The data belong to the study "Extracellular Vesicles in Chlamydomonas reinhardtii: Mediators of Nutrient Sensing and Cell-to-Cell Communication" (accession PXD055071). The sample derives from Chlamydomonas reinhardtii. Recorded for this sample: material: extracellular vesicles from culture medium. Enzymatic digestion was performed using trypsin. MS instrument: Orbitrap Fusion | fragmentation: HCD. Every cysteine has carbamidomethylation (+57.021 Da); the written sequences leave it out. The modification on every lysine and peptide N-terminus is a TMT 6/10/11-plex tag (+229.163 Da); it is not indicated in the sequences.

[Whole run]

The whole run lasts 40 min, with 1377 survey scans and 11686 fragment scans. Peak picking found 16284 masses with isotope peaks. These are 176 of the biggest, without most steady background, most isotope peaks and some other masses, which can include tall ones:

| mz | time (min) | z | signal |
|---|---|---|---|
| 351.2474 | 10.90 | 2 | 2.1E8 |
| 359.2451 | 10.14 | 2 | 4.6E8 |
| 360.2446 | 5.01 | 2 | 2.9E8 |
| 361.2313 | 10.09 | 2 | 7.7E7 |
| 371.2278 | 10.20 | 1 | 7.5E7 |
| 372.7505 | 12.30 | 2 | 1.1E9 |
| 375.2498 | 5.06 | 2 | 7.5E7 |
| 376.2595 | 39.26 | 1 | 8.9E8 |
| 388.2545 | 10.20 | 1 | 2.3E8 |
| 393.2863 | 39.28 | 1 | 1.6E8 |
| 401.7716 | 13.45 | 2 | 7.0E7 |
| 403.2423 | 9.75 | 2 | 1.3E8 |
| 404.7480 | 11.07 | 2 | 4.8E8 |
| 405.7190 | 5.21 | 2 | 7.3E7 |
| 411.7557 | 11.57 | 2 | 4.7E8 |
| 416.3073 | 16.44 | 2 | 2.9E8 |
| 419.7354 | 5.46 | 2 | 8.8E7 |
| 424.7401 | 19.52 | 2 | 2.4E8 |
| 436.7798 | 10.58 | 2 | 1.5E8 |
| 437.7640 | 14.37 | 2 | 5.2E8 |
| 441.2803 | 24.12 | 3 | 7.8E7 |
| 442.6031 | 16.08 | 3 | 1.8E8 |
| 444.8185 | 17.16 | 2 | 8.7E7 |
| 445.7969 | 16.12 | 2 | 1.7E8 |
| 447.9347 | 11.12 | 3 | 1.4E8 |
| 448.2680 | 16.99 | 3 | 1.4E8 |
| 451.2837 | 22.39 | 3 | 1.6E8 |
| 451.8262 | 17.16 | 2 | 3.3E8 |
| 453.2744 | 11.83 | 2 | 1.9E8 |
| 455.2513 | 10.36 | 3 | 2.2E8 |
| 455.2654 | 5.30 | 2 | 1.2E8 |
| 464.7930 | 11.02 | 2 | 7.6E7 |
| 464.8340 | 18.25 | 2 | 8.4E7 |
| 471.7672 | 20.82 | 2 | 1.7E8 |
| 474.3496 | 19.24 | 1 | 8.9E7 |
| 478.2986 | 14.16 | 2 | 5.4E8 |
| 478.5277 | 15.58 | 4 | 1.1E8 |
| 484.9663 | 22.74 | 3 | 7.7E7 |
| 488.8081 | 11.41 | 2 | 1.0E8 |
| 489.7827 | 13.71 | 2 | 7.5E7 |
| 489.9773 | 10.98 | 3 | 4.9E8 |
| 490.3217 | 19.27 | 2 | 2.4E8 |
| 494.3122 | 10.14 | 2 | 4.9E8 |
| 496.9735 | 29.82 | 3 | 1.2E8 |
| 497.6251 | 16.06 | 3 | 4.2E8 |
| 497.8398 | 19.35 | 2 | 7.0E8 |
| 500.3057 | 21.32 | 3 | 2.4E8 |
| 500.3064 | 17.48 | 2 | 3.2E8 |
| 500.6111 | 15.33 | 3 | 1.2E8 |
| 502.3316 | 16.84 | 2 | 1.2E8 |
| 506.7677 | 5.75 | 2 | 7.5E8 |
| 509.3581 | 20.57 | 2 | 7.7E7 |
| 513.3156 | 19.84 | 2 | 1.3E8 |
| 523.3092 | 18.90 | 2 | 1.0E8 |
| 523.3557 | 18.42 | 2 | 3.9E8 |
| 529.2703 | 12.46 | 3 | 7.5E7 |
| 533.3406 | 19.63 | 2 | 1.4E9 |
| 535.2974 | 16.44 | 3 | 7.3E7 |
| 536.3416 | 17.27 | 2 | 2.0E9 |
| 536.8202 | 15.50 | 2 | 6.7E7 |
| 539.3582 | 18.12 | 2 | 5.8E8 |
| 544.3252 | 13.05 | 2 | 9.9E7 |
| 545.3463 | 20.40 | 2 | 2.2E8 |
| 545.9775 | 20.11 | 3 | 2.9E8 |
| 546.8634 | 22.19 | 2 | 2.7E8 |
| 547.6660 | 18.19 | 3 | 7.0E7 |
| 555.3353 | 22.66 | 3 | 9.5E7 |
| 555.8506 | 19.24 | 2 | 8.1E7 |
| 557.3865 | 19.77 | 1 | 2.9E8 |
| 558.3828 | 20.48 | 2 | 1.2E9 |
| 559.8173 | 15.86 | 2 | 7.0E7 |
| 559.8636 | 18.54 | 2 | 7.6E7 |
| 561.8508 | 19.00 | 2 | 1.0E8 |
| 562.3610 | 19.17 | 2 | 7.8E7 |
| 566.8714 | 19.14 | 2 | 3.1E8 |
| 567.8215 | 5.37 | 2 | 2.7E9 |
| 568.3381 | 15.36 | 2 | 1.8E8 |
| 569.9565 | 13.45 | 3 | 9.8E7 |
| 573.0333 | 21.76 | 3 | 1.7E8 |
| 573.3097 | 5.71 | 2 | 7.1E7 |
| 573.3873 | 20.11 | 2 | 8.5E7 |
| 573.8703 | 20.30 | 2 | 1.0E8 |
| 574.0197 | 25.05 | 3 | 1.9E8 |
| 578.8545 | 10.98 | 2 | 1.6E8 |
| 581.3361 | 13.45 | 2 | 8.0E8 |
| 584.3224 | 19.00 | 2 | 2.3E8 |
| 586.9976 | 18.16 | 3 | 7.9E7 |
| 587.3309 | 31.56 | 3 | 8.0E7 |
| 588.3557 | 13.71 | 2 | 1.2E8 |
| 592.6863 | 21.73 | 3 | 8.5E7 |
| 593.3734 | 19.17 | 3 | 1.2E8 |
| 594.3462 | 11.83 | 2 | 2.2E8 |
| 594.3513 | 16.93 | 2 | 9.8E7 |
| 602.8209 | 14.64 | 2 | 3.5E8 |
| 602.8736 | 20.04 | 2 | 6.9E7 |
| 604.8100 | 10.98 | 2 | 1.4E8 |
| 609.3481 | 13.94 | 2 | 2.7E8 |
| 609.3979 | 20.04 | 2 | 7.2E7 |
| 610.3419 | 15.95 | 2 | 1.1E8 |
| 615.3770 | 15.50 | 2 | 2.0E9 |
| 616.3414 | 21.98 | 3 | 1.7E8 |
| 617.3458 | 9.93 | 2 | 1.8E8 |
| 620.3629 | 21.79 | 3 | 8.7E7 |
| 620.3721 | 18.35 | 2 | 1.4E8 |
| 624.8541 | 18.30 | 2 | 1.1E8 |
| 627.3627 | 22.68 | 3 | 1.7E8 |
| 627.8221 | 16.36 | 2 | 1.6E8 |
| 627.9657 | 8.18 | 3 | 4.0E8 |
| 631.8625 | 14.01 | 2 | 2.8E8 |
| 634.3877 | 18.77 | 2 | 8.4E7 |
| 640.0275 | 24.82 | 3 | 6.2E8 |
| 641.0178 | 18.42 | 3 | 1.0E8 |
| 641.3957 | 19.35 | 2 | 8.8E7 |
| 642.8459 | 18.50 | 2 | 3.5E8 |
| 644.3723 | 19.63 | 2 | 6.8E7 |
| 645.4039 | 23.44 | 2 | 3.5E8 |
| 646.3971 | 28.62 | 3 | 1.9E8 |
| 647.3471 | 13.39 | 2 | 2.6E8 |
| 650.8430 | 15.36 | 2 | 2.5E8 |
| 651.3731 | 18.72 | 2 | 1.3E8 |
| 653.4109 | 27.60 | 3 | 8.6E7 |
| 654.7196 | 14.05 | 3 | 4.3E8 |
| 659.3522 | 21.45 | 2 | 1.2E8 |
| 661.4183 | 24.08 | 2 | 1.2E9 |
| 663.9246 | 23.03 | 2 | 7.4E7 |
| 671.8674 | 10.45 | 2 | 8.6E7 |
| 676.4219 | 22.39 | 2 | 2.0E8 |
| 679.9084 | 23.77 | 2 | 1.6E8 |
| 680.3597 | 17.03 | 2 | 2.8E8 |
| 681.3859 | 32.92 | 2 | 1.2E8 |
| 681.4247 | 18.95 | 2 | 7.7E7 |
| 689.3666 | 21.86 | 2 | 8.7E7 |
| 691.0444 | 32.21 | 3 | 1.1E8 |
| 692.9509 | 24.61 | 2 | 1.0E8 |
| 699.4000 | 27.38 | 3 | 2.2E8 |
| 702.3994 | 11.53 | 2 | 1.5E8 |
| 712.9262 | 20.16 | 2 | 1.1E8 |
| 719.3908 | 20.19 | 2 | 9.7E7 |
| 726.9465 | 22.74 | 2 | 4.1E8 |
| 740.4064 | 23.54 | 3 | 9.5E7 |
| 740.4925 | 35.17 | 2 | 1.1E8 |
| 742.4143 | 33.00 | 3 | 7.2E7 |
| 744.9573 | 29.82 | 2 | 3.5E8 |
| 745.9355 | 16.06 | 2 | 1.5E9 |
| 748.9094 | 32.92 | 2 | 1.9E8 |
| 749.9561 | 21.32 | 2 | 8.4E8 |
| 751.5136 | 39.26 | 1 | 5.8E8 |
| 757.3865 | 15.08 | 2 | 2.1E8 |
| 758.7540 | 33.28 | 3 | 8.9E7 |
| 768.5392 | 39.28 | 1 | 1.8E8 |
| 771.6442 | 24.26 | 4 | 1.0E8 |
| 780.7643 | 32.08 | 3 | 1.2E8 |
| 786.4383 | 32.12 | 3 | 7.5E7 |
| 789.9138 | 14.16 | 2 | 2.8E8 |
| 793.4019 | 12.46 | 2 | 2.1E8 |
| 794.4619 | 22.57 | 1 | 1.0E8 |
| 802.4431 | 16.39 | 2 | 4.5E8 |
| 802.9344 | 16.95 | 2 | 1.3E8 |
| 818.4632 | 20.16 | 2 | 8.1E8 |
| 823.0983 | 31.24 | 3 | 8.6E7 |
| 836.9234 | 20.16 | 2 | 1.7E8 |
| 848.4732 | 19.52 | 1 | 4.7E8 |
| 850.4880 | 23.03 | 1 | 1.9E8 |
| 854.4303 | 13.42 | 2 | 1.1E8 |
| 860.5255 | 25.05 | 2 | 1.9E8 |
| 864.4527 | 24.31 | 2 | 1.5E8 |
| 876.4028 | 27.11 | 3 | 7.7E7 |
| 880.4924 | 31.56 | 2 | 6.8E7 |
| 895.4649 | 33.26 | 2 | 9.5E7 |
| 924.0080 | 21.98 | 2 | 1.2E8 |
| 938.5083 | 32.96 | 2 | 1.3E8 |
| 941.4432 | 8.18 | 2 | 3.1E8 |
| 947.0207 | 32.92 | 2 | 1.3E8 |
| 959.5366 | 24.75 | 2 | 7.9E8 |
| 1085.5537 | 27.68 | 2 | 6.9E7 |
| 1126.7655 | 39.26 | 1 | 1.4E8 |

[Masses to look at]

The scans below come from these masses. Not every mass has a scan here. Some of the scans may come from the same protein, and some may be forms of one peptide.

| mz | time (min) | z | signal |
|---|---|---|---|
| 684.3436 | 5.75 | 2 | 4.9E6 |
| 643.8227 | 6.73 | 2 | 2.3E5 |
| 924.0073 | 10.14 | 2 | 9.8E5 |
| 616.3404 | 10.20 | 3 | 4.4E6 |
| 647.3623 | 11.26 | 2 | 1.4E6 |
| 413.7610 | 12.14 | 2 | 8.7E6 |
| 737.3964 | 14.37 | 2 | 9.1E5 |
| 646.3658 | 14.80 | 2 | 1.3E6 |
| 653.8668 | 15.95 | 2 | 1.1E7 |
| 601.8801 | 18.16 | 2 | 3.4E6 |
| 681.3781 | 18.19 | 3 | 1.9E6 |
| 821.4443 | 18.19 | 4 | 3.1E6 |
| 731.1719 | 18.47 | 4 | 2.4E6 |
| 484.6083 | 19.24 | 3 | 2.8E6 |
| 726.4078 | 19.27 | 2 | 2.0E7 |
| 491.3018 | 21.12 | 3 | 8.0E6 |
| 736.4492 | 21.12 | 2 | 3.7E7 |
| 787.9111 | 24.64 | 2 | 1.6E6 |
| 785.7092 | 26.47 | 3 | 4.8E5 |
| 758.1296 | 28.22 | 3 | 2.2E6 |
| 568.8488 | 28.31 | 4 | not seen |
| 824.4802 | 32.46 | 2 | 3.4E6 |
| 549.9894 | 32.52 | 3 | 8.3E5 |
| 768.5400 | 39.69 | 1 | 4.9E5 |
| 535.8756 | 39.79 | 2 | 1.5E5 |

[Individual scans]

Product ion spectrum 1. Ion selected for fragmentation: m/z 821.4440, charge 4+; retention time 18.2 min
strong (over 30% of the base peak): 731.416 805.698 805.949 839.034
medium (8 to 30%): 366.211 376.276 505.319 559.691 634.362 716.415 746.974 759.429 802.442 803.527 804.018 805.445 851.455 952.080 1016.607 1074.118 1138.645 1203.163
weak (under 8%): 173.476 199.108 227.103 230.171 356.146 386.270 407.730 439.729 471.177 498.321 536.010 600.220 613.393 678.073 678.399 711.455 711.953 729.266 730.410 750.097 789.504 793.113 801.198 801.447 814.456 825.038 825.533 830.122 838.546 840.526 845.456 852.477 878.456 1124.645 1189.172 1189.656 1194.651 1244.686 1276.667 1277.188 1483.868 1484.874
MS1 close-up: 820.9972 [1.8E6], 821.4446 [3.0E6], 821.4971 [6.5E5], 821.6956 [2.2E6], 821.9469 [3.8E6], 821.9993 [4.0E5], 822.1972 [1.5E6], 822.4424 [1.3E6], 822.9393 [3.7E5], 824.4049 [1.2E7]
Fragment matches: {"199.108": "int PE-CO", "227.103": "int PE", "230.171": "intact tag", "356.146": "int PEE", "366.211": "y(4)^2+", "376.276": "y(1)", "386.270": "b(1)", "407.730": "y(5)-CH4SO^2+", "439.729": "y(5)^2+", "471.177": "int PEED", "498.321": "b(11)^3+", "505.319": "y(2)", "536.010": "b(12)^3+", "559.691": "b(13)^3+", "600.220": "int PEEDE", "613.393": "b(8)^2+", "634.362": "y(3)", "678.073": "b(16)^3+", "711.455": "b(10)^2+", "711.953": "b(10)^2+ M+1", "716.415": "b(17)^3+", "731.416": "y(4)", "746.974": "b(11)^2+", "759.429": "b(18)^3+", "802.442": "b(19)^3+", "805.445": "prec-CH4SO^4+", "805.698": "prec-CH4SO^4+ M+1", "805.949": "prec-CH4SO^4+ M+2", "814.456": "y(5)-CH4SO", "839.034": "b(13)^2+", "851.455": "b(20)^3+", "878.456": "y(5)", "952.080": "b(15)^2+", "1016.607": "b(16)^2+", "1074.118": "b(17)^2+", "1138.645": "b(18)^2+", "1194.651": "b(19)-NH3^2+", "1203.163": "b(19)^2+", "1276.667": "b(20)^2+"}
Plausible peptides:
- RPGAVSAKPVALAPEEDEEM[Oxidation]PEEK (prob. 0.99)

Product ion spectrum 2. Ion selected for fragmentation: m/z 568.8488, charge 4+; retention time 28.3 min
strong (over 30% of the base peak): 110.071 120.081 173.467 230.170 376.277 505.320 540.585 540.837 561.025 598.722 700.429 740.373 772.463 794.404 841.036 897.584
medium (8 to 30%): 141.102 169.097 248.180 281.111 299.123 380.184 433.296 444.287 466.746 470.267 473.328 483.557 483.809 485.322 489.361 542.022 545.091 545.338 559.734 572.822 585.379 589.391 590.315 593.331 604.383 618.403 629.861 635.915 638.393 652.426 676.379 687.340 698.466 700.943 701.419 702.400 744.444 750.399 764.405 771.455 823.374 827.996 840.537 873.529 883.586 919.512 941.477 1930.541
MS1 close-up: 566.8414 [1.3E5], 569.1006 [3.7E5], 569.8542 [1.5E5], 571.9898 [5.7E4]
Fragment matches: {"230.170": "intact tag", "376.277": "y(1)", "505.320": "y(2)", "585.379": "b(3)", "618.403": "y(3)", "635.915": "b(8)^2+", "698.466": "b(4)", "700.429": "b(9)^2+", "744.444": "y(10)^2+", "827.996": "b(12)^2+", "873.529": "y(6)"}
Plausible peptides:
- LLELSGAKEPSALEK (prob. 0.99)

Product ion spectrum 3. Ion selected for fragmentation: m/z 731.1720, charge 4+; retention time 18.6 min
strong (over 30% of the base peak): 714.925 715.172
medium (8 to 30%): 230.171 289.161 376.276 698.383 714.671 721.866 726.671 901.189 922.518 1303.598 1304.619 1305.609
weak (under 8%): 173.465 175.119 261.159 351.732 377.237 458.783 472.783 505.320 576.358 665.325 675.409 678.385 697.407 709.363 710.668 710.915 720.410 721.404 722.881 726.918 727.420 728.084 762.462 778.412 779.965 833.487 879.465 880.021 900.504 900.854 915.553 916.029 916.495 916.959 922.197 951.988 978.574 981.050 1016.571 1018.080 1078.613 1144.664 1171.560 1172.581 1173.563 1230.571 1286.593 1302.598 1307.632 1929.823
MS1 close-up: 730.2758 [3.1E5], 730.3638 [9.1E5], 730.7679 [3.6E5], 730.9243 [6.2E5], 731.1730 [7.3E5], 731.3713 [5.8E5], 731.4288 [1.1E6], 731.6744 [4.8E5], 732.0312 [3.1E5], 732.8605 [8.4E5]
Fragment matches: {"230.171": "intact tag", "351.732": "b(2)^2+", "376.276": "y(1)", "472.783": "b(4)^2+", "505.320": "y(2)", "576.358": "y(3)", "714.925": "prec-CH4SO^4+", "715.172": "prec-CH4SO^4+ M+1", "720.410": "b(14)^3+", "726.671": "prec-NH3^4+", "726.918": "prec-NH3^4+ M+1", "762.462": "y(5)", "833.487": "y(6)", "880.021": "y(13)^2+", "915.553": "y(14)^2+", "1144.664": "y(9)"}
Plausible peptides:
- KDNQM[Oxidation]AAEGKPTLASVAEK with an M+1 precursor (prob. 0.90)

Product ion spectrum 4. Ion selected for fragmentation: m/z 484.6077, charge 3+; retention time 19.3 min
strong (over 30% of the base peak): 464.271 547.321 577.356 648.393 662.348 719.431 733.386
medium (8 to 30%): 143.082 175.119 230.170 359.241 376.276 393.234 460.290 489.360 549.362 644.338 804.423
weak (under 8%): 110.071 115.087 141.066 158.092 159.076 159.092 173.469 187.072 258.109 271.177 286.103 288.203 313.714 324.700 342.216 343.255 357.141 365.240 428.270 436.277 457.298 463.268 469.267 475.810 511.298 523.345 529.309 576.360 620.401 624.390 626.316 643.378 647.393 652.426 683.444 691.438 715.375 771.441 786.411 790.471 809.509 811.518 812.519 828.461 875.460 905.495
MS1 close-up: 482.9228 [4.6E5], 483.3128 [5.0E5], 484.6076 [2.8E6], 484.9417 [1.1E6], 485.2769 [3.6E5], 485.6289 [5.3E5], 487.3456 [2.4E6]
Fragment matches: {"115.087": "int AA-CO", "143.082": "int AA", "158.092": "y(1)-NH3", "159.076": "int AD-CO", "175.119": "y(1)", "187.072": "int AD", "230.170": "intact tag", "258.109": "int AAD", "271.177": "y(2)-NH3", "288.203": "y(2)", "342.216": "y(3)-NH3", "359.241": "y(3)", "365.240": "a(1)", "393.234": "b(1)", "436.277": "a(2)", "460.290": "y(4)", "464.271": "b(2)", "529.309": "y(5)-H2O", "547.321": "y(5)", "549.362": "a(3)", "577.356": "b(3)", "620.401": "a(4)", "644.338": "y(6)-H2O", "648.393": "b(4)", "662.348": "y(6)", "691.438": "a(5)", "715.375": "y(7)-H2O", "719.431": "b(5)", "733.386": "y(7)", "786.411": "y(8)-H2O", "790.471": "b(6)", "804.423": "y(8)", "875.460": "y(9)", "905.495": "b(7)"}
Plausible peptides:
- YAIAAADSTALR (prob. 0.99)
Probable co-eluting peptide: NLWQGHLK (3+, m/z 485.30): y(1) 376.276, b(2) 457.298, y(2) 489.360, b(3) 643.378, y(4) 683.444, b(4) 771.441, b(5) 828.461

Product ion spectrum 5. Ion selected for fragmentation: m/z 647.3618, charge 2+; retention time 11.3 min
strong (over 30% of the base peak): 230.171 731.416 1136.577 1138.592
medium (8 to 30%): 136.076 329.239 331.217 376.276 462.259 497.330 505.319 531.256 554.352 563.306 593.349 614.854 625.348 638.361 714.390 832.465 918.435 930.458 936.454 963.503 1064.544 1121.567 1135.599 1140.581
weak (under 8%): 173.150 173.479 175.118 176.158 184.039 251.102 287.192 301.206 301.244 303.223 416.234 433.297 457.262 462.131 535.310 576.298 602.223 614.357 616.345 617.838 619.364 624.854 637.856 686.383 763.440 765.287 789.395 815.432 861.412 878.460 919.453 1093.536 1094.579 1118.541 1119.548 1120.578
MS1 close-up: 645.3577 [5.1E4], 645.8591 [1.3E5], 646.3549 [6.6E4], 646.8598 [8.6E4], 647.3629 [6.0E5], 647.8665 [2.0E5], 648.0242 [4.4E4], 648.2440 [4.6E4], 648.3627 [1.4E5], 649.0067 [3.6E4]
Fragment matches: {"230.171": "intact tag", "303.223": "a(1)", "331.217": "b(1)", "376.276": "y(1)", "462.259": "b(2)", "505.319": "y(2)", "535.310": "a(3)", "563.306": "b(3)", "616.345": "y(3)-H2O", "638.361": "prec-H2O^2+", "714.390": "y(4)-NH3", "731.416": "y(4)", "789.395": "b(5)", "815.432": "y(5)-NH3", "832.465": "y(5)", "918.435": "b(6)", "963.503": "y(6)"}
Plausible peptides:
- TMTPEEK (prob. 0.95)

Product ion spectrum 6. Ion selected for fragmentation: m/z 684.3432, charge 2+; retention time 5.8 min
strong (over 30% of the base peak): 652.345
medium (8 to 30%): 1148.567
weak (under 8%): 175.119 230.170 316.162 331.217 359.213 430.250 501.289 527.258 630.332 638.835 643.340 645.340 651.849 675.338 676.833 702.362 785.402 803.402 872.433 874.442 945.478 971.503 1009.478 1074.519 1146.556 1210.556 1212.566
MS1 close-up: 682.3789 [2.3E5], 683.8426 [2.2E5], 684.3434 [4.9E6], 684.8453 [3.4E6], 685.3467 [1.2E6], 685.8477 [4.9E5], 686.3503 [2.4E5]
Fragment matches: {"175.119": "y(1)", "230.170": "intact tag", "316.162": "y(3)-NH3", "331.217": "a(1)", "359.213": "b(1)", "430.250": "b(2)", "501.289": "b(3)", "645.340": "b(5)", "652.345": "prec-CH4SO^2+", "675.338": "prec-H2O^2+", "702.362": "b(6)", "785.402": "b(7)-CH4SO", "803.402": "y(9)-CH4SO", "872.433": "b(8)-CH4SO", "874.442": "y(10)-CH4SO", "945.478": "y(11)-CH4SO", "971.503": "b(9)-CH4SO", "1009.478": "y(11)"}
Plausible peptides:
- EAAGSGM[Oxidation]SVTGR (prob. 0.90)

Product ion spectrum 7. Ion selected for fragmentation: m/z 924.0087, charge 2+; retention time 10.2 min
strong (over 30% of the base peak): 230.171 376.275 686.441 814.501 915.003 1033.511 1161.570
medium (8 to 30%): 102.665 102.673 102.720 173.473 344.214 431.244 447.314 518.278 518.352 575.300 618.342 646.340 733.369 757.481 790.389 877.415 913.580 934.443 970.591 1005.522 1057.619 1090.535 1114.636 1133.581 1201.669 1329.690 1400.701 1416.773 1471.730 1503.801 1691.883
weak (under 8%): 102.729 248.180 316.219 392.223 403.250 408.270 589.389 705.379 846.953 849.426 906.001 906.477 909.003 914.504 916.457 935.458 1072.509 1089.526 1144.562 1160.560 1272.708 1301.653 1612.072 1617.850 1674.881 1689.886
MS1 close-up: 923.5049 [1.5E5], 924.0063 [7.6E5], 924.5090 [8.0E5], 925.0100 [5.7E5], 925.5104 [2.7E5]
Fragment matches: {"230.171": "intact tag", "316.219": "a(1)", "344.214": "b(1)", "376.275": "y(1)", "403.250": "a(2)", "431.244": "b(2)", "447.314": "y(2)", "518.278": "b(3)", "518.352": "y(3)", "575.300": "b(4)", "589.389": "y(4)", "618.342": "a(5)", "646.340": "b(5)", "686.441": "y(5)", "705.379": "a(6)", "733.369": "b(6)", "757.481": "y(6)", "790.389": "b(7)", "814.501": "y(7)", "849.426": "a(8)", "877.415": "b(8)", "915.003": "prec-H2O^2+", "934.443": "b(9)", "970.591": "y(9)", "1005.522": "a(10)", "1033.511": "b(10)", "1057.619": "y(10)", "1090.535": "b(11)", "1114.636": "y(11)", "1133.581": "a(12)", "1161.570": "b(12)", "1201.669": "y(12)", "1272.708": "y(13)", "1400.701": "b(15)", "1416.773": "y(15)", "1471.730": "b(16)", "1503.801": "y(16)"}
Plausible peptides:
- NSSGASGSGVGAPAAAK (prob. 0.99)

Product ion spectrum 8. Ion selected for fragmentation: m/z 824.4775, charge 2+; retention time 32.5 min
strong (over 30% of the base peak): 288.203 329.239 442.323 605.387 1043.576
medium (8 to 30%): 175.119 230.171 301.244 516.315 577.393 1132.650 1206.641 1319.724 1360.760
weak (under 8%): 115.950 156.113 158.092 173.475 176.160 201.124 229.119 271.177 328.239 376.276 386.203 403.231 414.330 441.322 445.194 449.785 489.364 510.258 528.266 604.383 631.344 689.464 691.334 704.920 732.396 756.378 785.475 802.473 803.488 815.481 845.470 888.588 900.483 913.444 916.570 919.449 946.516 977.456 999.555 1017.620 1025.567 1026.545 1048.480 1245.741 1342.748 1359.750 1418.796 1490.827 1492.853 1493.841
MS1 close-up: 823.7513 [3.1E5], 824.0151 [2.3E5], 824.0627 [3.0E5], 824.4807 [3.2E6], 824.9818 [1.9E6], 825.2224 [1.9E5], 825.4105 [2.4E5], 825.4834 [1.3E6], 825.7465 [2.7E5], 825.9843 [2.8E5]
Fragment matches: {"158.092": "y(1)-NH3", "175.119": "y(1)", "201.124": "int DI-CO", "229.119": "int DI", "230.171": "intact tag", "271.177": "y(2)-NH3", "288.203": "y(2)", "301.244": "a(1)", "329.239": "b(1)", "386.203": "y(3)-NH3", "403.231": "y(3)", "414.330": "a(2)", "442.323": "b(2)", "445.194": "int TDID", "516.315": "y(4)", "528.266": "int PTLTD", "577.393": "a(3)", "605.387": "b(3)", "631.344": "y(5)", "732.396": "y(6)", "785.475": "b(5)-H2O", "803.488": "b(5)", "815.481": "prec-H2O^2+", "845.470": "y(7)", "916.570": "b(6)", "946.516": "y(8)", "1017.620": "b(7)", "1025.567": "y(9)-H2O", "1026.545": "y(9)-NH3", "1043.576": "y(9)", "1132.650": "b(8)", "1206.641": "y(10)", "1245.741": "b(9)", "1319.724": "y(11)", "1342.748": "b(10)-H2O", "1360.760": "b(10)"}
Plausible peptides:
- VLYPTLTDIDIR (prob. 0.85)
- VLYPTLTDLDIR (prob. 0.10)

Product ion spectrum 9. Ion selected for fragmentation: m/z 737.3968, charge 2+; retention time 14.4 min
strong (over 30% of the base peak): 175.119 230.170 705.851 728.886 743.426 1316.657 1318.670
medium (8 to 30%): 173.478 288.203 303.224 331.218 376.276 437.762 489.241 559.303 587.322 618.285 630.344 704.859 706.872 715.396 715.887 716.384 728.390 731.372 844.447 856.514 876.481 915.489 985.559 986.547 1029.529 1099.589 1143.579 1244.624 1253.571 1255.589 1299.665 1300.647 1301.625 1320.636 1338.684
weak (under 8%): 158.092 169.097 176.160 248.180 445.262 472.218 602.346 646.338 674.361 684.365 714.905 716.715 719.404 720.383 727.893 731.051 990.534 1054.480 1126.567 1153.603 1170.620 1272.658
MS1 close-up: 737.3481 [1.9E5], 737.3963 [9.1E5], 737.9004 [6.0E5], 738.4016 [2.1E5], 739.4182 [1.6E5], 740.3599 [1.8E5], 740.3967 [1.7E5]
Fragment matches: {"158.092": "y(1)-NH3", "175.119": "y(1)", "230.170": "intact tag", "303.224": "a(1)", "331.218": "b(1)", "445.262": "b(2)", "472.218": "y(4)-NH3", "489.241": "y(4)", "559.303": "b(3)", "602.346": "a(4)", "618.285": "y(5)", "630.344": "b(4)", "728.390": "prec-H2O^2+", "728.886": "prec-NH3^2+", "731.372": "y(6)", "743.426": "b(5)", "844.447": "y(7)", "856.514": "b(6)", "915.489": "y(8)", "985.559": "b(7)", "1029.529": "y(9)", "1099.589": "b(8)", "1126.567": "y(10)-NH3", "1143.579": "y(10)", "1153.603": "b(9)-NH3", "1170.620": "b(9)", "1299.665": "b(10)"}
Plausible peptides:
- TNNALLENAER (prob. 0.99)

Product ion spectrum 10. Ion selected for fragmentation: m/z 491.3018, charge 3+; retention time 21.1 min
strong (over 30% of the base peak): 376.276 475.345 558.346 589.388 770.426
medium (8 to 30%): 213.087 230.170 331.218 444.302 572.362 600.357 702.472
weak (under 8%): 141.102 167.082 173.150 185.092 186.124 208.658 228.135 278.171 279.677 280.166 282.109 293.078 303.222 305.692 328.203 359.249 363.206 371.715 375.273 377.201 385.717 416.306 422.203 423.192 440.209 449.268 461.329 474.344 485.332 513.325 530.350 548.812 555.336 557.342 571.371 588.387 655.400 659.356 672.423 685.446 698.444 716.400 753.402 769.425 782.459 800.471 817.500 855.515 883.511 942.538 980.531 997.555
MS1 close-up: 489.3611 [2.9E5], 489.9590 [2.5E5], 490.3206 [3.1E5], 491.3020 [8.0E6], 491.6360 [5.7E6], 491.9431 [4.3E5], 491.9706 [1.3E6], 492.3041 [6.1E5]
Fragment matches: {"185.092": "int PD-CO", "213.087": "int PD", "228.135": "int LN", "230.170": "intact tag", "303.222": "a(1)", "331.218": "b(1)", "359.249": "y(1)-NH3", "376.276": "y(1)", "416.306": "a(2)", "444.302": "b(2)", "449.268": "y(6)-NH3^2+", "475.345": "y(2)", "530.350": "a(3)", "558.346": "b(3)", "572.362": "y(3)-NH3", "589.388": "y(3)", "655.400": "b(4)", "685.446": "y(4)-NH3", "702.472": "y(4)", "753.402": "b(5)-NH3", "770.426": "b(5)", "800.471": "y(5)-NH3", "817.500": "y(5)", "855.515": "a(6)", "883.511": "b(6)", "980.531": "b(7)-NH3", "997.555": "b(7)"}
Plausible peptides:
- TLNPDINVK (prob. 0.99)

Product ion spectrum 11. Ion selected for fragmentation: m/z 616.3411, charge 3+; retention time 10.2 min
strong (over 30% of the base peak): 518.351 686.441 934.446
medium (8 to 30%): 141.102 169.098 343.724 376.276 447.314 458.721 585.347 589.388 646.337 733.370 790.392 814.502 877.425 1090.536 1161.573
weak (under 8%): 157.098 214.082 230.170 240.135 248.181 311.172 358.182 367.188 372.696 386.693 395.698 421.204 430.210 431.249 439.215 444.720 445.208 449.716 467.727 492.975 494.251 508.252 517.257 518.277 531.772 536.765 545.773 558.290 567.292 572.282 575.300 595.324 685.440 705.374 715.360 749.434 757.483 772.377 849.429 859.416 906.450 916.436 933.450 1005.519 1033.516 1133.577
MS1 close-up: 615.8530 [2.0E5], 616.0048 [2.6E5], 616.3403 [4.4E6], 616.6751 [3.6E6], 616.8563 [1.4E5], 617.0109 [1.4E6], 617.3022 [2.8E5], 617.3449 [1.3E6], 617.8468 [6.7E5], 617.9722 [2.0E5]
The same neutral mass as scan 7, at another charge and at about the same time. Shared peaks include scan 7's b(12), y(1), y(2), y(3), y(4), y(5), y(6) and y(7).
Fragment matches: {"141.102": "int AP-CO", "157.098": "int GV", "169.098": "int AP", "230.170": "intact tag", "240.135": "int APA", "311.172": "int APAA", "343.724": "y(5)^2+", "376.276": "y(1)", "431.249": "b(2)", "447.314": "y(2)", "518.277": "b(3)", "518.351": "y(3)", "575.300": "b(4)", "589.388": "y(4)", "646.337": "b(5)", "686.441": "y(5)", "705.374": "a(6)", "715.360": "b(6)-H2O", "733.370": "b(6)", "757.483": "y(6)", "772.377": "b(7)-H2O", "790.392": "b(7)", "814.502": "y(7)", "849.429": "a(8)", "859.416": "b(8)-H2O", "877.425": "b(8)", "906.450": "a(9)", "916.436": "b(9)-H2O", "934.446": "b(9)", "1005.519": "a(10)", "1033.516": "b(10)", "1090.536": "b(11)", "1133.577": "a(12)", "1161.573": "b(12)"}
Plausible peptides:
- NSSGASGSGVGAPAAAK (prob. 0.99)

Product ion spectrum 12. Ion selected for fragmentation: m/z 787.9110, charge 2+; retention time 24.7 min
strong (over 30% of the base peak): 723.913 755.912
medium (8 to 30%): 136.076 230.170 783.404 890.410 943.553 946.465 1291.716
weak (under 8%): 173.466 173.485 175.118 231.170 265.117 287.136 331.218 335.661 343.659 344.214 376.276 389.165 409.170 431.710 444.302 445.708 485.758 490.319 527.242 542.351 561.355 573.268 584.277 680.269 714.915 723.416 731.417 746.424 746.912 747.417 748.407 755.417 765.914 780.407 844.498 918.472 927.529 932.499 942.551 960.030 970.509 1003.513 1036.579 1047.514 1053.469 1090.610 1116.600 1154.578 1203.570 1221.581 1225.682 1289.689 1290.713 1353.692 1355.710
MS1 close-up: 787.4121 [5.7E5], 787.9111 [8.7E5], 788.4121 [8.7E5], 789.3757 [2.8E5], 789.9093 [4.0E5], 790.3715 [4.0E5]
Fragment matches: {"136.076": "Y immonium", "175.118": "y(1)", "230.170": "intact tag", "331.218": "b(1)", "444.302": "b(2)", "584.277": "y(4)", "731.417": "b(5)", "755.912": "prec-CH4SO^2+", "780.407": "y(6)-CH4SO", "844.498": "b(6)", "927.529": "b(7)-CH4SO", "1154.578": "b(8)"}
Plausible peptides:
- TIASELM[Oxidation]YVM[Oxidation]R (prob. 0.90)

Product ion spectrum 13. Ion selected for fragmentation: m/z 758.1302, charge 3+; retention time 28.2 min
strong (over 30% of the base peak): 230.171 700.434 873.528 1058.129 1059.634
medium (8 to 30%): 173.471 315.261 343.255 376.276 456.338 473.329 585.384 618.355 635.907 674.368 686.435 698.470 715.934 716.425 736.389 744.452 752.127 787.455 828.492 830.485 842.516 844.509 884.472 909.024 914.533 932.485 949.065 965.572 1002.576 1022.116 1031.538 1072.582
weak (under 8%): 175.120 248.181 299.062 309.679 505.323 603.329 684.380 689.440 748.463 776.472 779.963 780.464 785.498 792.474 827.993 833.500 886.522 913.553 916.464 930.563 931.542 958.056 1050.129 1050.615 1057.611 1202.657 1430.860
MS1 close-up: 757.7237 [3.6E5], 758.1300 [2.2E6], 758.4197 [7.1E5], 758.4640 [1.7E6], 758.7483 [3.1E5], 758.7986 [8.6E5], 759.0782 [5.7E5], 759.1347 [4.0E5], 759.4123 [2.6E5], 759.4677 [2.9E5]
Same neutral mass as scan 2, in a different charge state and at about the same time. The peaks in common include that scan's b(4), b(8)^2+, b(9)^2+, b(12)^2+, y(1), y(2), y(6) and y(10)^2+.
Fragment matches: {"230.171": "intact tag", "315.261": "a(1)", "343.255": "b(1)", "376.276": "y(1)", "456.338": "b(2)", "505.323": "y(2)", "585.384": "b(3)", "635.907": "b(8)^2+", "689.440": "y(4)", "698.470": "b(4)", "700.434": "b(9)^2+", "715.934": "y(9)^2+", "744.452": "y(10)^2+", "752.127": "prec-H2O^3+", "776.472": "y(5)", "785.498": "b(5)", "792.474": "b(11)^2+", "827.993": "b(12)^2+", "842.516": "b(6)", "844.509": "y(12)^2+", "873.528": "y(6)", "909.024": "y(13)^2+", "913.553": "b(7)", "949.065": "b(14)^2+", "965.572": "y(14)^2+", "1002.576": "y(7)", "1430.860": "y(9)"}
Plausible peptides:
- LLELSGAKEPSALEK (prob. 0.99)

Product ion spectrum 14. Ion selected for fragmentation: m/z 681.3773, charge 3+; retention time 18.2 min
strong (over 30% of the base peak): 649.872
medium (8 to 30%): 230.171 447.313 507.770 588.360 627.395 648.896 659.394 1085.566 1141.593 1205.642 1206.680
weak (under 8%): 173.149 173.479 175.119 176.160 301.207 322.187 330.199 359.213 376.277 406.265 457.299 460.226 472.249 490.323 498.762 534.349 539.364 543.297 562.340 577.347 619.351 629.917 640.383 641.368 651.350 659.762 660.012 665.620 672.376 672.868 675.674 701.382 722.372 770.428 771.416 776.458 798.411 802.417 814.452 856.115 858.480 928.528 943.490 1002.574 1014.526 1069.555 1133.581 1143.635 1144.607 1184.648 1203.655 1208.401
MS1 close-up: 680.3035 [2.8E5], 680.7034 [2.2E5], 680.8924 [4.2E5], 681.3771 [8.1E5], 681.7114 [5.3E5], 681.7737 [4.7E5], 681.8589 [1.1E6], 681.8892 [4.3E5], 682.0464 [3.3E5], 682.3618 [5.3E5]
Fragment matches: {"230.171": "intact tag", "330.199": "y(4)^2+", "376.277": "y(1)", "447.313": "y(2)", "562.340": "y(3)", "588.360": "b(4)", "659.394": "y(4)", "770.428": "y(5)-NH3", "814.452": "b(6)", "858.480": "y(6)", "943.490": "b(7)", "1014.526": "b(8)", "1085.566": "b(9)", "1184.648": "b(10)"}
Plausible peptides:
- LGSTPEEAAVAQPN[Deamidated]AK (prob. 0.99)

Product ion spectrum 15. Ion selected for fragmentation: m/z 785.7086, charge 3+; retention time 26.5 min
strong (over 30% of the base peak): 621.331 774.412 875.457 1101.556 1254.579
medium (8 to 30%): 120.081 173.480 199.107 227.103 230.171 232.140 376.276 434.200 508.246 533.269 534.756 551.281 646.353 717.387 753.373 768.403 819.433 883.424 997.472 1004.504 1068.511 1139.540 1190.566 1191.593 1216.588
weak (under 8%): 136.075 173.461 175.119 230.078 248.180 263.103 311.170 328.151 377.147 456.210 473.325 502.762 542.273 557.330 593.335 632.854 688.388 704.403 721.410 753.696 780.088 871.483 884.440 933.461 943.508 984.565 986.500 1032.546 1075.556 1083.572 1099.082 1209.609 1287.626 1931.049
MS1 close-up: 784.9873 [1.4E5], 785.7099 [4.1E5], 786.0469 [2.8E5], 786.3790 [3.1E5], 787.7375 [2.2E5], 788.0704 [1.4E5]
Fragment matches: {"120.081": "F immonium", "175.119": "y(1)", "199.107": "int PE-CO", "227.103": "int PE", "230.078": "int DN", "230.171": "intact tag", "232.140": "y(2)", "263.103": "int FD", "328.151": "int PET", "377.147": "int FDN", "434.200": "y(4)", "456.210": "int PETGA", "502.762": "y(10)^2+", "508.246": "b(2)", "533.269": "y(5)", "542.273": "y(11)-H2O^2+", "551.281": "y(11)^2+", "557.330": "b(3)-CH4SO", "593.335": "a(3)", "621.331": "b(3)", "646.353": "y(6)", "704.403": "b(4)-CH4SO", "717.387": "y(7)", "768.403": "b(4)", "774.412": "y(8)", "819.433": "b(5)-CH4SO", "875.457": "y(9)", "883.424": "b(5)", "986.500": "y(10)-H2O", "997.472": "b(6)", "1004.504": "y(10)", "1068.511": "b(7)", "1101.556": "y(11)", "1139.540": "b(8)", "1216.588": "y(12)", "1254.579": "b(9)", "1287.626": "y(13)"}
Plausible peptides:
- MM[Oxidation]LFDNAADPETGAIVSDGR (prob. 0.55)
- M[Oxidation]MLFDNAADPETGAIVSDGR (prob. 0.45)

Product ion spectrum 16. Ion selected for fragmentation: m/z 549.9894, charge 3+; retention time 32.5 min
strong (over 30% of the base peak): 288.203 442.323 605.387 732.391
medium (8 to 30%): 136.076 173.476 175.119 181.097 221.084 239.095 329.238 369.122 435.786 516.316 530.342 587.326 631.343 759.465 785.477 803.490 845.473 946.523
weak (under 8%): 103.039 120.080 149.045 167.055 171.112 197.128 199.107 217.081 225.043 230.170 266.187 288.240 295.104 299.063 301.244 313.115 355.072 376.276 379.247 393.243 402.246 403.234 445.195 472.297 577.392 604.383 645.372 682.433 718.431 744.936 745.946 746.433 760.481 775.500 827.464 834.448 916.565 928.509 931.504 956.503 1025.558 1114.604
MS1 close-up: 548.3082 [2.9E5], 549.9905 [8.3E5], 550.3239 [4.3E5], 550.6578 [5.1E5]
Same neutral mass as scan 8, in a different charge state and at about the same time. The peaks in common include that scan's y(1), y(2), y(3), y(4), y(5), y(6), y(7) and y(8).
Fragment matches: {"136.076": "Y immonium", "171.112": "int PT-CO", "175.119": "y(1)", "181.097": "int PT-H2O", "199.107": "int PT", "217.081": "int TD", "230.170": "intact tag", "288.203": "y(2)", "301.244": "a(1)", "329.238": "b(1)", "403.234": "y(3)", "442.323": "b(2)", "445.195": "int TDID", "516.316": "y(4)", "577.392": "a(3)", "605.387": "b(3)", "631.343": "y(5)", "732.391": "y(6)", "785.477": "b(5)-H2O", "803.490": "b(5)", "827.464": "y(7)-H2O", "845.473": "y(7)", "916.565": "b(6)", "928.509": "y(8)-H2O", "946.523": "y(8)", "1025.558": "y(9)-H2O"}
Plausible peptides:
- VLYPTLTDIDIR (prob. 0.85)
- VLYPTLTDLDIR (prob. 0.10)

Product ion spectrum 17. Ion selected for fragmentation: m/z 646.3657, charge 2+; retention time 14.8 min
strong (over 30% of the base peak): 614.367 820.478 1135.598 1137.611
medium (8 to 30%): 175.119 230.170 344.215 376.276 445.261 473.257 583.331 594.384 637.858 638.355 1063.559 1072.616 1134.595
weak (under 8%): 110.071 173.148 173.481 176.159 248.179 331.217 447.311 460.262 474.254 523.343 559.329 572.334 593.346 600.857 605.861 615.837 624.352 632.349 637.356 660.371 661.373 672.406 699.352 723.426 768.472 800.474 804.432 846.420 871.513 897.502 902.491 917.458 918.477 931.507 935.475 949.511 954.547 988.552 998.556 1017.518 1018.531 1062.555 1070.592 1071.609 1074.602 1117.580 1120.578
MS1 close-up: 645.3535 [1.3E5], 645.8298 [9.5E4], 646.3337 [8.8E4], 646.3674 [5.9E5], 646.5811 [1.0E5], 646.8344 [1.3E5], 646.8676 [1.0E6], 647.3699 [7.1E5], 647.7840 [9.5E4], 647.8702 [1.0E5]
Fragment matches: {"175.119": "y(1)", "230.170": "intact tag", "331.217": "b(1)", "460.262": "b(2)", "559.329": "b(3)", "614.367": "prec-CH4SO^2+", "637.356": "prec-H2O^2+", "637.858": "prec-NH3^2+", "672.406": "b(4)", "768.472": "y(7)-CH4SO", "800.474": "b(5)", "871.513": "b(6)", "954.547": "b(7)-CH4SO", "1018.531": "b(7)"}
Plausible peptides:
- TEVLQAM[Oxidation]VR (prob. 0.90)
Probable co-eluting peptide: SSLDTAIAER (2+, m/z 646.36): b(4) 632.349, y(6) 660.371, b(6) 804.432, b(8) 988.552

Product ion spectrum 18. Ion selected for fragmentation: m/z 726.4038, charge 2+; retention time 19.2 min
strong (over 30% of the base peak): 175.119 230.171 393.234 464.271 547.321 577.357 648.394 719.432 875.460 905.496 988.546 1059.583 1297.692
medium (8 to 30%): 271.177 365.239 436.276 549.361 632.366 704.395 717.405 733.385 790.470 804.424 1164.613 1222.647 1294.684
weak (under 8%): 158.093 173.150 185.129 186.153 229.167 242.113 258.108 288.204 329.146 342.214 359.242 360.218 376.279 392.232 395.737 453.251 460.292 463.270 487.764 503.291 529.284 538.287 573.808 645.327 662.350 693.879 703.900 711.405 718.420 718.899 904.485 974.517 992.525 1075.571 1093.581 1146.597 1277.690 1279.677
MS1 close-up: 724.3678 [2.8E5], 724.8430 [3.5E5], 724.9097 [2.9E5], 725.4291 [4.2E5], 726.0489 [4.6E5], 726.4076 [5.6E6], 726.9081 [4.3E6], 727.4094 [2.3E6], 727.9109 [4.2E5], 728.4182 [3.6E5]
The same neutral mass as scan 4, at another charge and at about the same time. Recurring here: scan 4's y(2), y(3), y(4), y(5), y(6), y(7), y(8) and y(9).
Fragment matches: {"158.093": "y(1)-NH3", "175.119": "y(1)", "185.129": "int AI", "230.171": "intact tag", "258.108": "int AAD", "271.177": "y(2)-NH3", "288.204": "y(2)", "329.146": "int AAAD", "342.214": "y(3)-NH3", "359.242": "y(3)", "365.239": "a(1)", "393.234": "b(1)", "436.276": "a(2)", "460.292": "y(4)", "464.271": "b(2)", "547.321": "y(5)", "549.361": "a(3)", "577.357": "b(3)", "645.327": "y(6)-NH3", "648.394": "b(4)", "662.350": "y(6)", "717.405": "prec-H2O^2+", "719.432": "b(5)", "733.385": "y(7)", "790.470": "b(6)", "804.424": "y(8)", "875.460": "y(9)", "905.496": "b(7)", "974.517": "b(8)-H2O", "988.546": "y(10)", "992.525": "b(8)", "1059.583": "y(11)", "1075.571": "b(9)-H2O", "1093.581": "b(9)", "1146.597": "b(10)-H2O", "1164.613": "b(10)", "1277.690": "b(11)"}
Plausible peptides:
- YAIAAADSTALR (prob. 0.99)

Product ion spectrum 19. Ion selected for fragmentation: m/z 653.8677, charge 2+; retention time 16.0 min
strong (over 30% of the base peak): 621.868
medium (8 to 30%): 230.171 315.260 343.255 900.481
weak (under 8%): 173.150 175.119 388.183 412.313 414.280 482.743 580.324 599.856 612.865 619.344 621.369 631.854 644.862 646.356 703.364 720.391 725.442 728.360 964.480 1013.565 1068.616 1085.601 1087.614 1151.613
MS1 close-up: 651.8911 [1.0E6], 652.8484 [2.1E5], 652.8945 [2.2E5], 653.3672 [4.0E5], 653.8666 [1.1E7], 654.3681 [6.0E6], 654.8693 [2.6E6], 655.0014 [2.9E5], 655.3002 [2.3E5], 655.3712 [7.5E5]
Fragment matches: {"175.119": "y(1)", "230.171": "intact tag", "315.260": "a(1)", "343.255": "b(1)", "388.183": "y(3)-NH3", "412.313": "a(2)", "482.743": "y(8)^2+", "619.344": "y(5)", "621.868": "prec-CH4SO^2+", "644.862": "prec-H2O^2+", "703.364": "y(6)-NH3", "720.391": "y(6)", "725.442": "b(5)-CH4SO", "900.481": "y(8)-CH4SO", "964.480": "y(8)", "1068.616": "b(8)-CH4SO"}
Plausible peptides:
- LPM[Oxidation]TTITER (prob. 0.99)

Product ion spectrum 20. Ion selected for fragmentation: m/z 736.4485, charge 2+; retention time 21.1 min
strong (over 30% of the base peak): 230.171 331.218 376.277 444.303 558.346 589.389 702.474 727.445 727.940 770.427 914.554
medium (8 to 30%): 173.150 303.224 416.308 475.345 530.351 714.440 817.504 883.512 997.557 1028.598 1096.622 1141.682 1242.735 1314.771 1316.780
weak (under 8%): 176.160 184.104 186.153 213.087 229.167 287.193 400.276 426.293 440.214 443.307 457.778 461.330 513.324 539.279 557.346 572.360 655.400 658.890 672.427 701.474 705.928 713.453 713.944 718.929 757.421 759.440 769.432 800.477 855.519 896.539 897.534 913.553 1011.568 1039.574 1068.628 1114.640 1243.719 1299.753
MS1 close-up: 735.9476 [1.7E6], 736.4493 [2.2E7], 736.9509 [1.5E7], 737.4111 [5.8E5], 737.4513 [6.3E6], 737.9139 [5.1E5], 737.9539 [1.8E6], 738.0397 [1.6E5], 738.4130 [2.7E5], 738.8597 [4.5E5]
The same neutral mass as scan 10, at another charge and at about the same time. Recurring here: that scan's b(5), b(6), b(7), y(1), y(2), y(3), y(4) and y(5).
Fragment matches: {"213.087": "int PD", "230.171": "intact tag", "303.224": "a(1)", "331.218": "b(1)", "376.277": "y(1)", "416.308": "a(2)", "426.293": "b(2)-H2O", "440.214": "int LNPD", "444.303": "b(2)", "457.778": "y(6)^2+", "475.345": "y(2)", "530.351": "a(3)", "558.346": "b(3)", "572.360": "y(3)-NH3", "589.389": "y(3)", "655.400": "b(4)", "702.474": "y(4)", "727.445": "prec-H2O^2+", "727.940": "prec-NH3^2+", "770.427": "b(5)", "800.477": "y(5)-NH3", "817.504": "y(5)", "855.519": "a(6)", "883.512": "b(6)", "896.539": "y(6)-H2O", "897.534": "y(6)-NH3", "914.554": "y(6)", "997.557": "b(7)", "1011.568": "y(7)-NH3", "1028.598": "y(7)", "1068.628": "a(8)", "1096.622": "b(8)", "1141.682": "y(8)"}
Plausible peptides:
- TLNPDINVK (prob. 0.99)

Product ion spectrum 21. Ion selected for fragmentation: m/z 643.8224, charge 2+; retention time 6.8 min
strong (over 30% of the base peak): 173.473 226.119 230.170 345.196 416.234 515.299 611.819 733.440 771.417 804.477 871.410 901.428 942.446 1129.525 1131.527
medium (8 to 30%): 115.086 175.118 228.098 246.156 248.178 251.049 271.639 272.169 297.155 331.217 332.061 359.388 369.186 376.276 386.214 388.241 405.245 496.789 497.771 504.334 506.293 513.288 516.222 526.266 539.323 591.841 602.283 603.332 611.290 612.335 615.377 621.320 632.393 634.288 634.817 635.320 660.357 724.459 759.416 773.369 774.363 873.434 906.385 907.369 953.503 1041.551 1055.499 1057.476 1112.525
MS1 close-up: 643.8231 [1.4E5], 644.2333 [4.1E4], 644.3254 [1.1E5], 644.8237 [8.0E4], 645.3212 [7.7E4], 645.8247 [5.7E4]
Fragment matches: {"175.118": "y(1)", "230.170": "intact tag", "345.196": "b(1)", "369.186": "y(4)-NH3", "386.214": "y(4)", "388.241": "a(2)", "416.234": "b(2)", "513.288": "b(3)", "634.817": "prec-H2O^2+", "635.320": "prec-H2O^2+ M+1", "773.369": "b(5)", "774.363": "y(7)", "871.410": "y(8)", "873.434": "a(6)", "901.428": "b(6)", "942.446": "y(9)", "1055.499": "b(8)", "1112.525": "b(9)"}
Plausible peptides:
- DAPPM[Dioxidation]QPGGR (prob. 0.85)

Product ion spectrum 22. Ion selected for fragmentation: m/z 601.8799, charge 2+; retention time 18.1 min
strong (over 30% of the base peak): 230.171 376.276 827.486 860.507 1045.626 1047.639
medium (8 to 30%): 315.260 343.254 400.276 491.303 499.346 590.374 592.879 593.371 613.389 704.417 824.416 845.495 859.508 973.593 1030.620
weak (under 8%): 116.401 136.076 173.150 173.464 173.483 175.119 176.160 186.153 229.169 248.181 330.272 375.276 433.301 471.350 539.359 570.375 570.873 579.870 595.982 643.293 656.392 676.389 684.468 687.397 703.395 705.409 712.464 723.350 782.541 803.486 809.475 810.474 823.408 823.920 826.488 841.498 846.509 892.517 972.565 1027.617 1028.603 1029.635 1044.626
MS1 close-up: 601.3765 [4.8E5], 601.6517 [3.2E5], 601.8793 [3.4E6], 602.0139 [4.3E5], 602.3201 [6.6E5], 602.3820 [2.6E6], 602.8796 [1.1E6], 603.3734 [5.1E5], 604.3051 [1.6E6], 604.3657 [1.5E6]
Fragment matches: {"230.171": "intact tag", "315.260": "a(1)", "343.254": "b(1)", "376.276": "y(1)", "400.276": "b(2)", "471.350": "a(3)", "491.303": "y(2)", "499.346": "b(3)", "590.374": "y(3)", "592.879": "prec-H2O^2+", "593.371": "prec-NH3^2+", "613.389": "b(4)", "704.417": "y(4)", "712.464": "b(5)", "803.486": "y(5)", "809.475": "b(6)-H2O", "827.486": "b(6)", "860.507": "y(6)"}
Plausible peptides:
- LGVNVDK (prob. 0.98)

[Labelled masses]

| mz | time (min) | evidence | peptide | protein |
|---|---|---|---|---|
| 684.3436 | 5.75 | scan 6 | EAAGSGM[Oxidation]SVTGR | 1,3-beta-glucan synthase (A0A2K3CZX6) |
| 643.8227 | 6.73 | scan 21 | DAPPM[Dioxidation]QPGGR | 1,3-beta-glucan synthase (A0A2K3CZX6) |
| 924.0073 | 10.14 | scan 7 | NSSGASGSGVGAPAAAK | 1,3-beta-glucan synthase (A0A2K3CZX6) |
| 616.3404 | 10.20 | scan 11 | NSSGASGSGVGAPAAAK | 1,3-beta-glucan synthase (A0A2K3CZX6) |
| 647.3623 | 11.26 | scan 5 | TMTPEEK | 1,3-beta-glucan synthase (A0A2K3CZX6) |
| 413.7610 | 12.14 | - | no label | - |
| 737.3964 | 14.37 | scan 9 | TNNALLENAER | 1,3-beta-glucan synthase (A0A2K3CZX6) |
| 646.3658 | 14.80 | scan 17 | TEVLQAM[Oxidation]VR | NSG7 |
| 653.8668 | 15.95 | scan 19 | LPM[Oxidation]TTITER | 1,3-beta-glucan synthase (A0A2K3CZX6) |
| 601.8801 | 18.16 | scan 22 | LGVNVDK | NSG7 |
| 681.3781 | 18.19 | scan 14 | LGSTPEEAAVAQPN[Deamidated]AK | 1,3-beta-glucan synthase (A0A2K3CZX6) |
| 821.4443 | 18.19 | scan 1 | RPGAVSAKPVALAPEEDEEM[Oxidation]PEEK | 1,3-beta-glucan synthase (A0A2K3CZX6) |
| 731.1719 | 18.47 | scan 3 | KDNQM[Oxidation]AAEGKPTLASVAEK with an M+1 precursor | 1,3-beta-glucan synthase (A0A2K3CZX6) |
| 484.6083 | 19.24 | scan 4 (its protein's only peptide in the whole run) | YAIAAADSTALR | MSD3 (rests on one peptide) |
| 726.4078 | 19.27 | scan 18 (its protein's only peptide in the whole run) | YAIAAADSTALR | MSD3 (rests on one peptide) |
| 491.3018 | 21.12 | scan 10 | TLNPDINVK | 1,3-beta-glucan synthase (A0A2K3CZX6) |
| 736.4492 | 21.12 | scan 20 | TLNPDINVK | 1,3-beta-glucan synthase (A0A2K3CZX6) |
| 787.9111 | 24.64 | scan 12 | TIASELM[Oxidation]YVM[Oxidation]R | 1,3-beta-glucan synthase (A0A2K3CZX6) |
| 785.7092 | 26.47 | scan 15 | MM[Oxidation]LFDNAADPETGAIVSDGR (site uncertain) | 1,3-beta-glucan synthase (A0A2K3CZX6) |
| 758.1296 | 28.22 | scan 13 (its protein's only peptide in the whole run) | LLELSGAKEPSALEK | Uncharacterized protein (A8HR79) (rests on one peptide) |
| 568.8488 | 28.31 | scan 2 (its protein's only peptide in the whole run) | LLELSGAKEPSALEK | Uncharacterized protein (A8HR79) (rests on one peptide) |
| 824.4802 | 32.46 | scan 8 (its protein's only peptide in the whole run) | VLYPTLTDIDIR | non-specific serine/threonine protein kinase (A0A2K3CXV1) (rests on one peptide) |
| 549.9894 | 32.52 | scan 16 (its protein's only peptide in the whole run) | VLYPTLTDIDIR | non-specific serine/threonine protein kinase (A0A2K3CXV1) (rests on one peptide) |
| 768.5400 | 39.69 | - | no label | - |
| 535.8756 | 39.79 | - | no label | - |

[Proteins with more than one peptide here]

- Scans 1, 3, 5, 6, 7, 9, 10, 11, 12, 14, 15, 19, 20 and 21: 12 peptides of 1,3-beta-glucan synthase (CHLRE_13g574900v5, A0A2K3CZX6). These scans cover residues 114-129, 159-169, 212-235, 970-989, 1116-1124, 1132-1150, 1166-1172, 1228-1237, 1490-1501, 1596-1612, 2680-2688 and 2936-2946 of its 3592 residues.
- Scans 17 and 22: 2 peptides of NSG7 protein (NSG7, Q65Z19). These scans cover residues 589-604 of its 770 residues.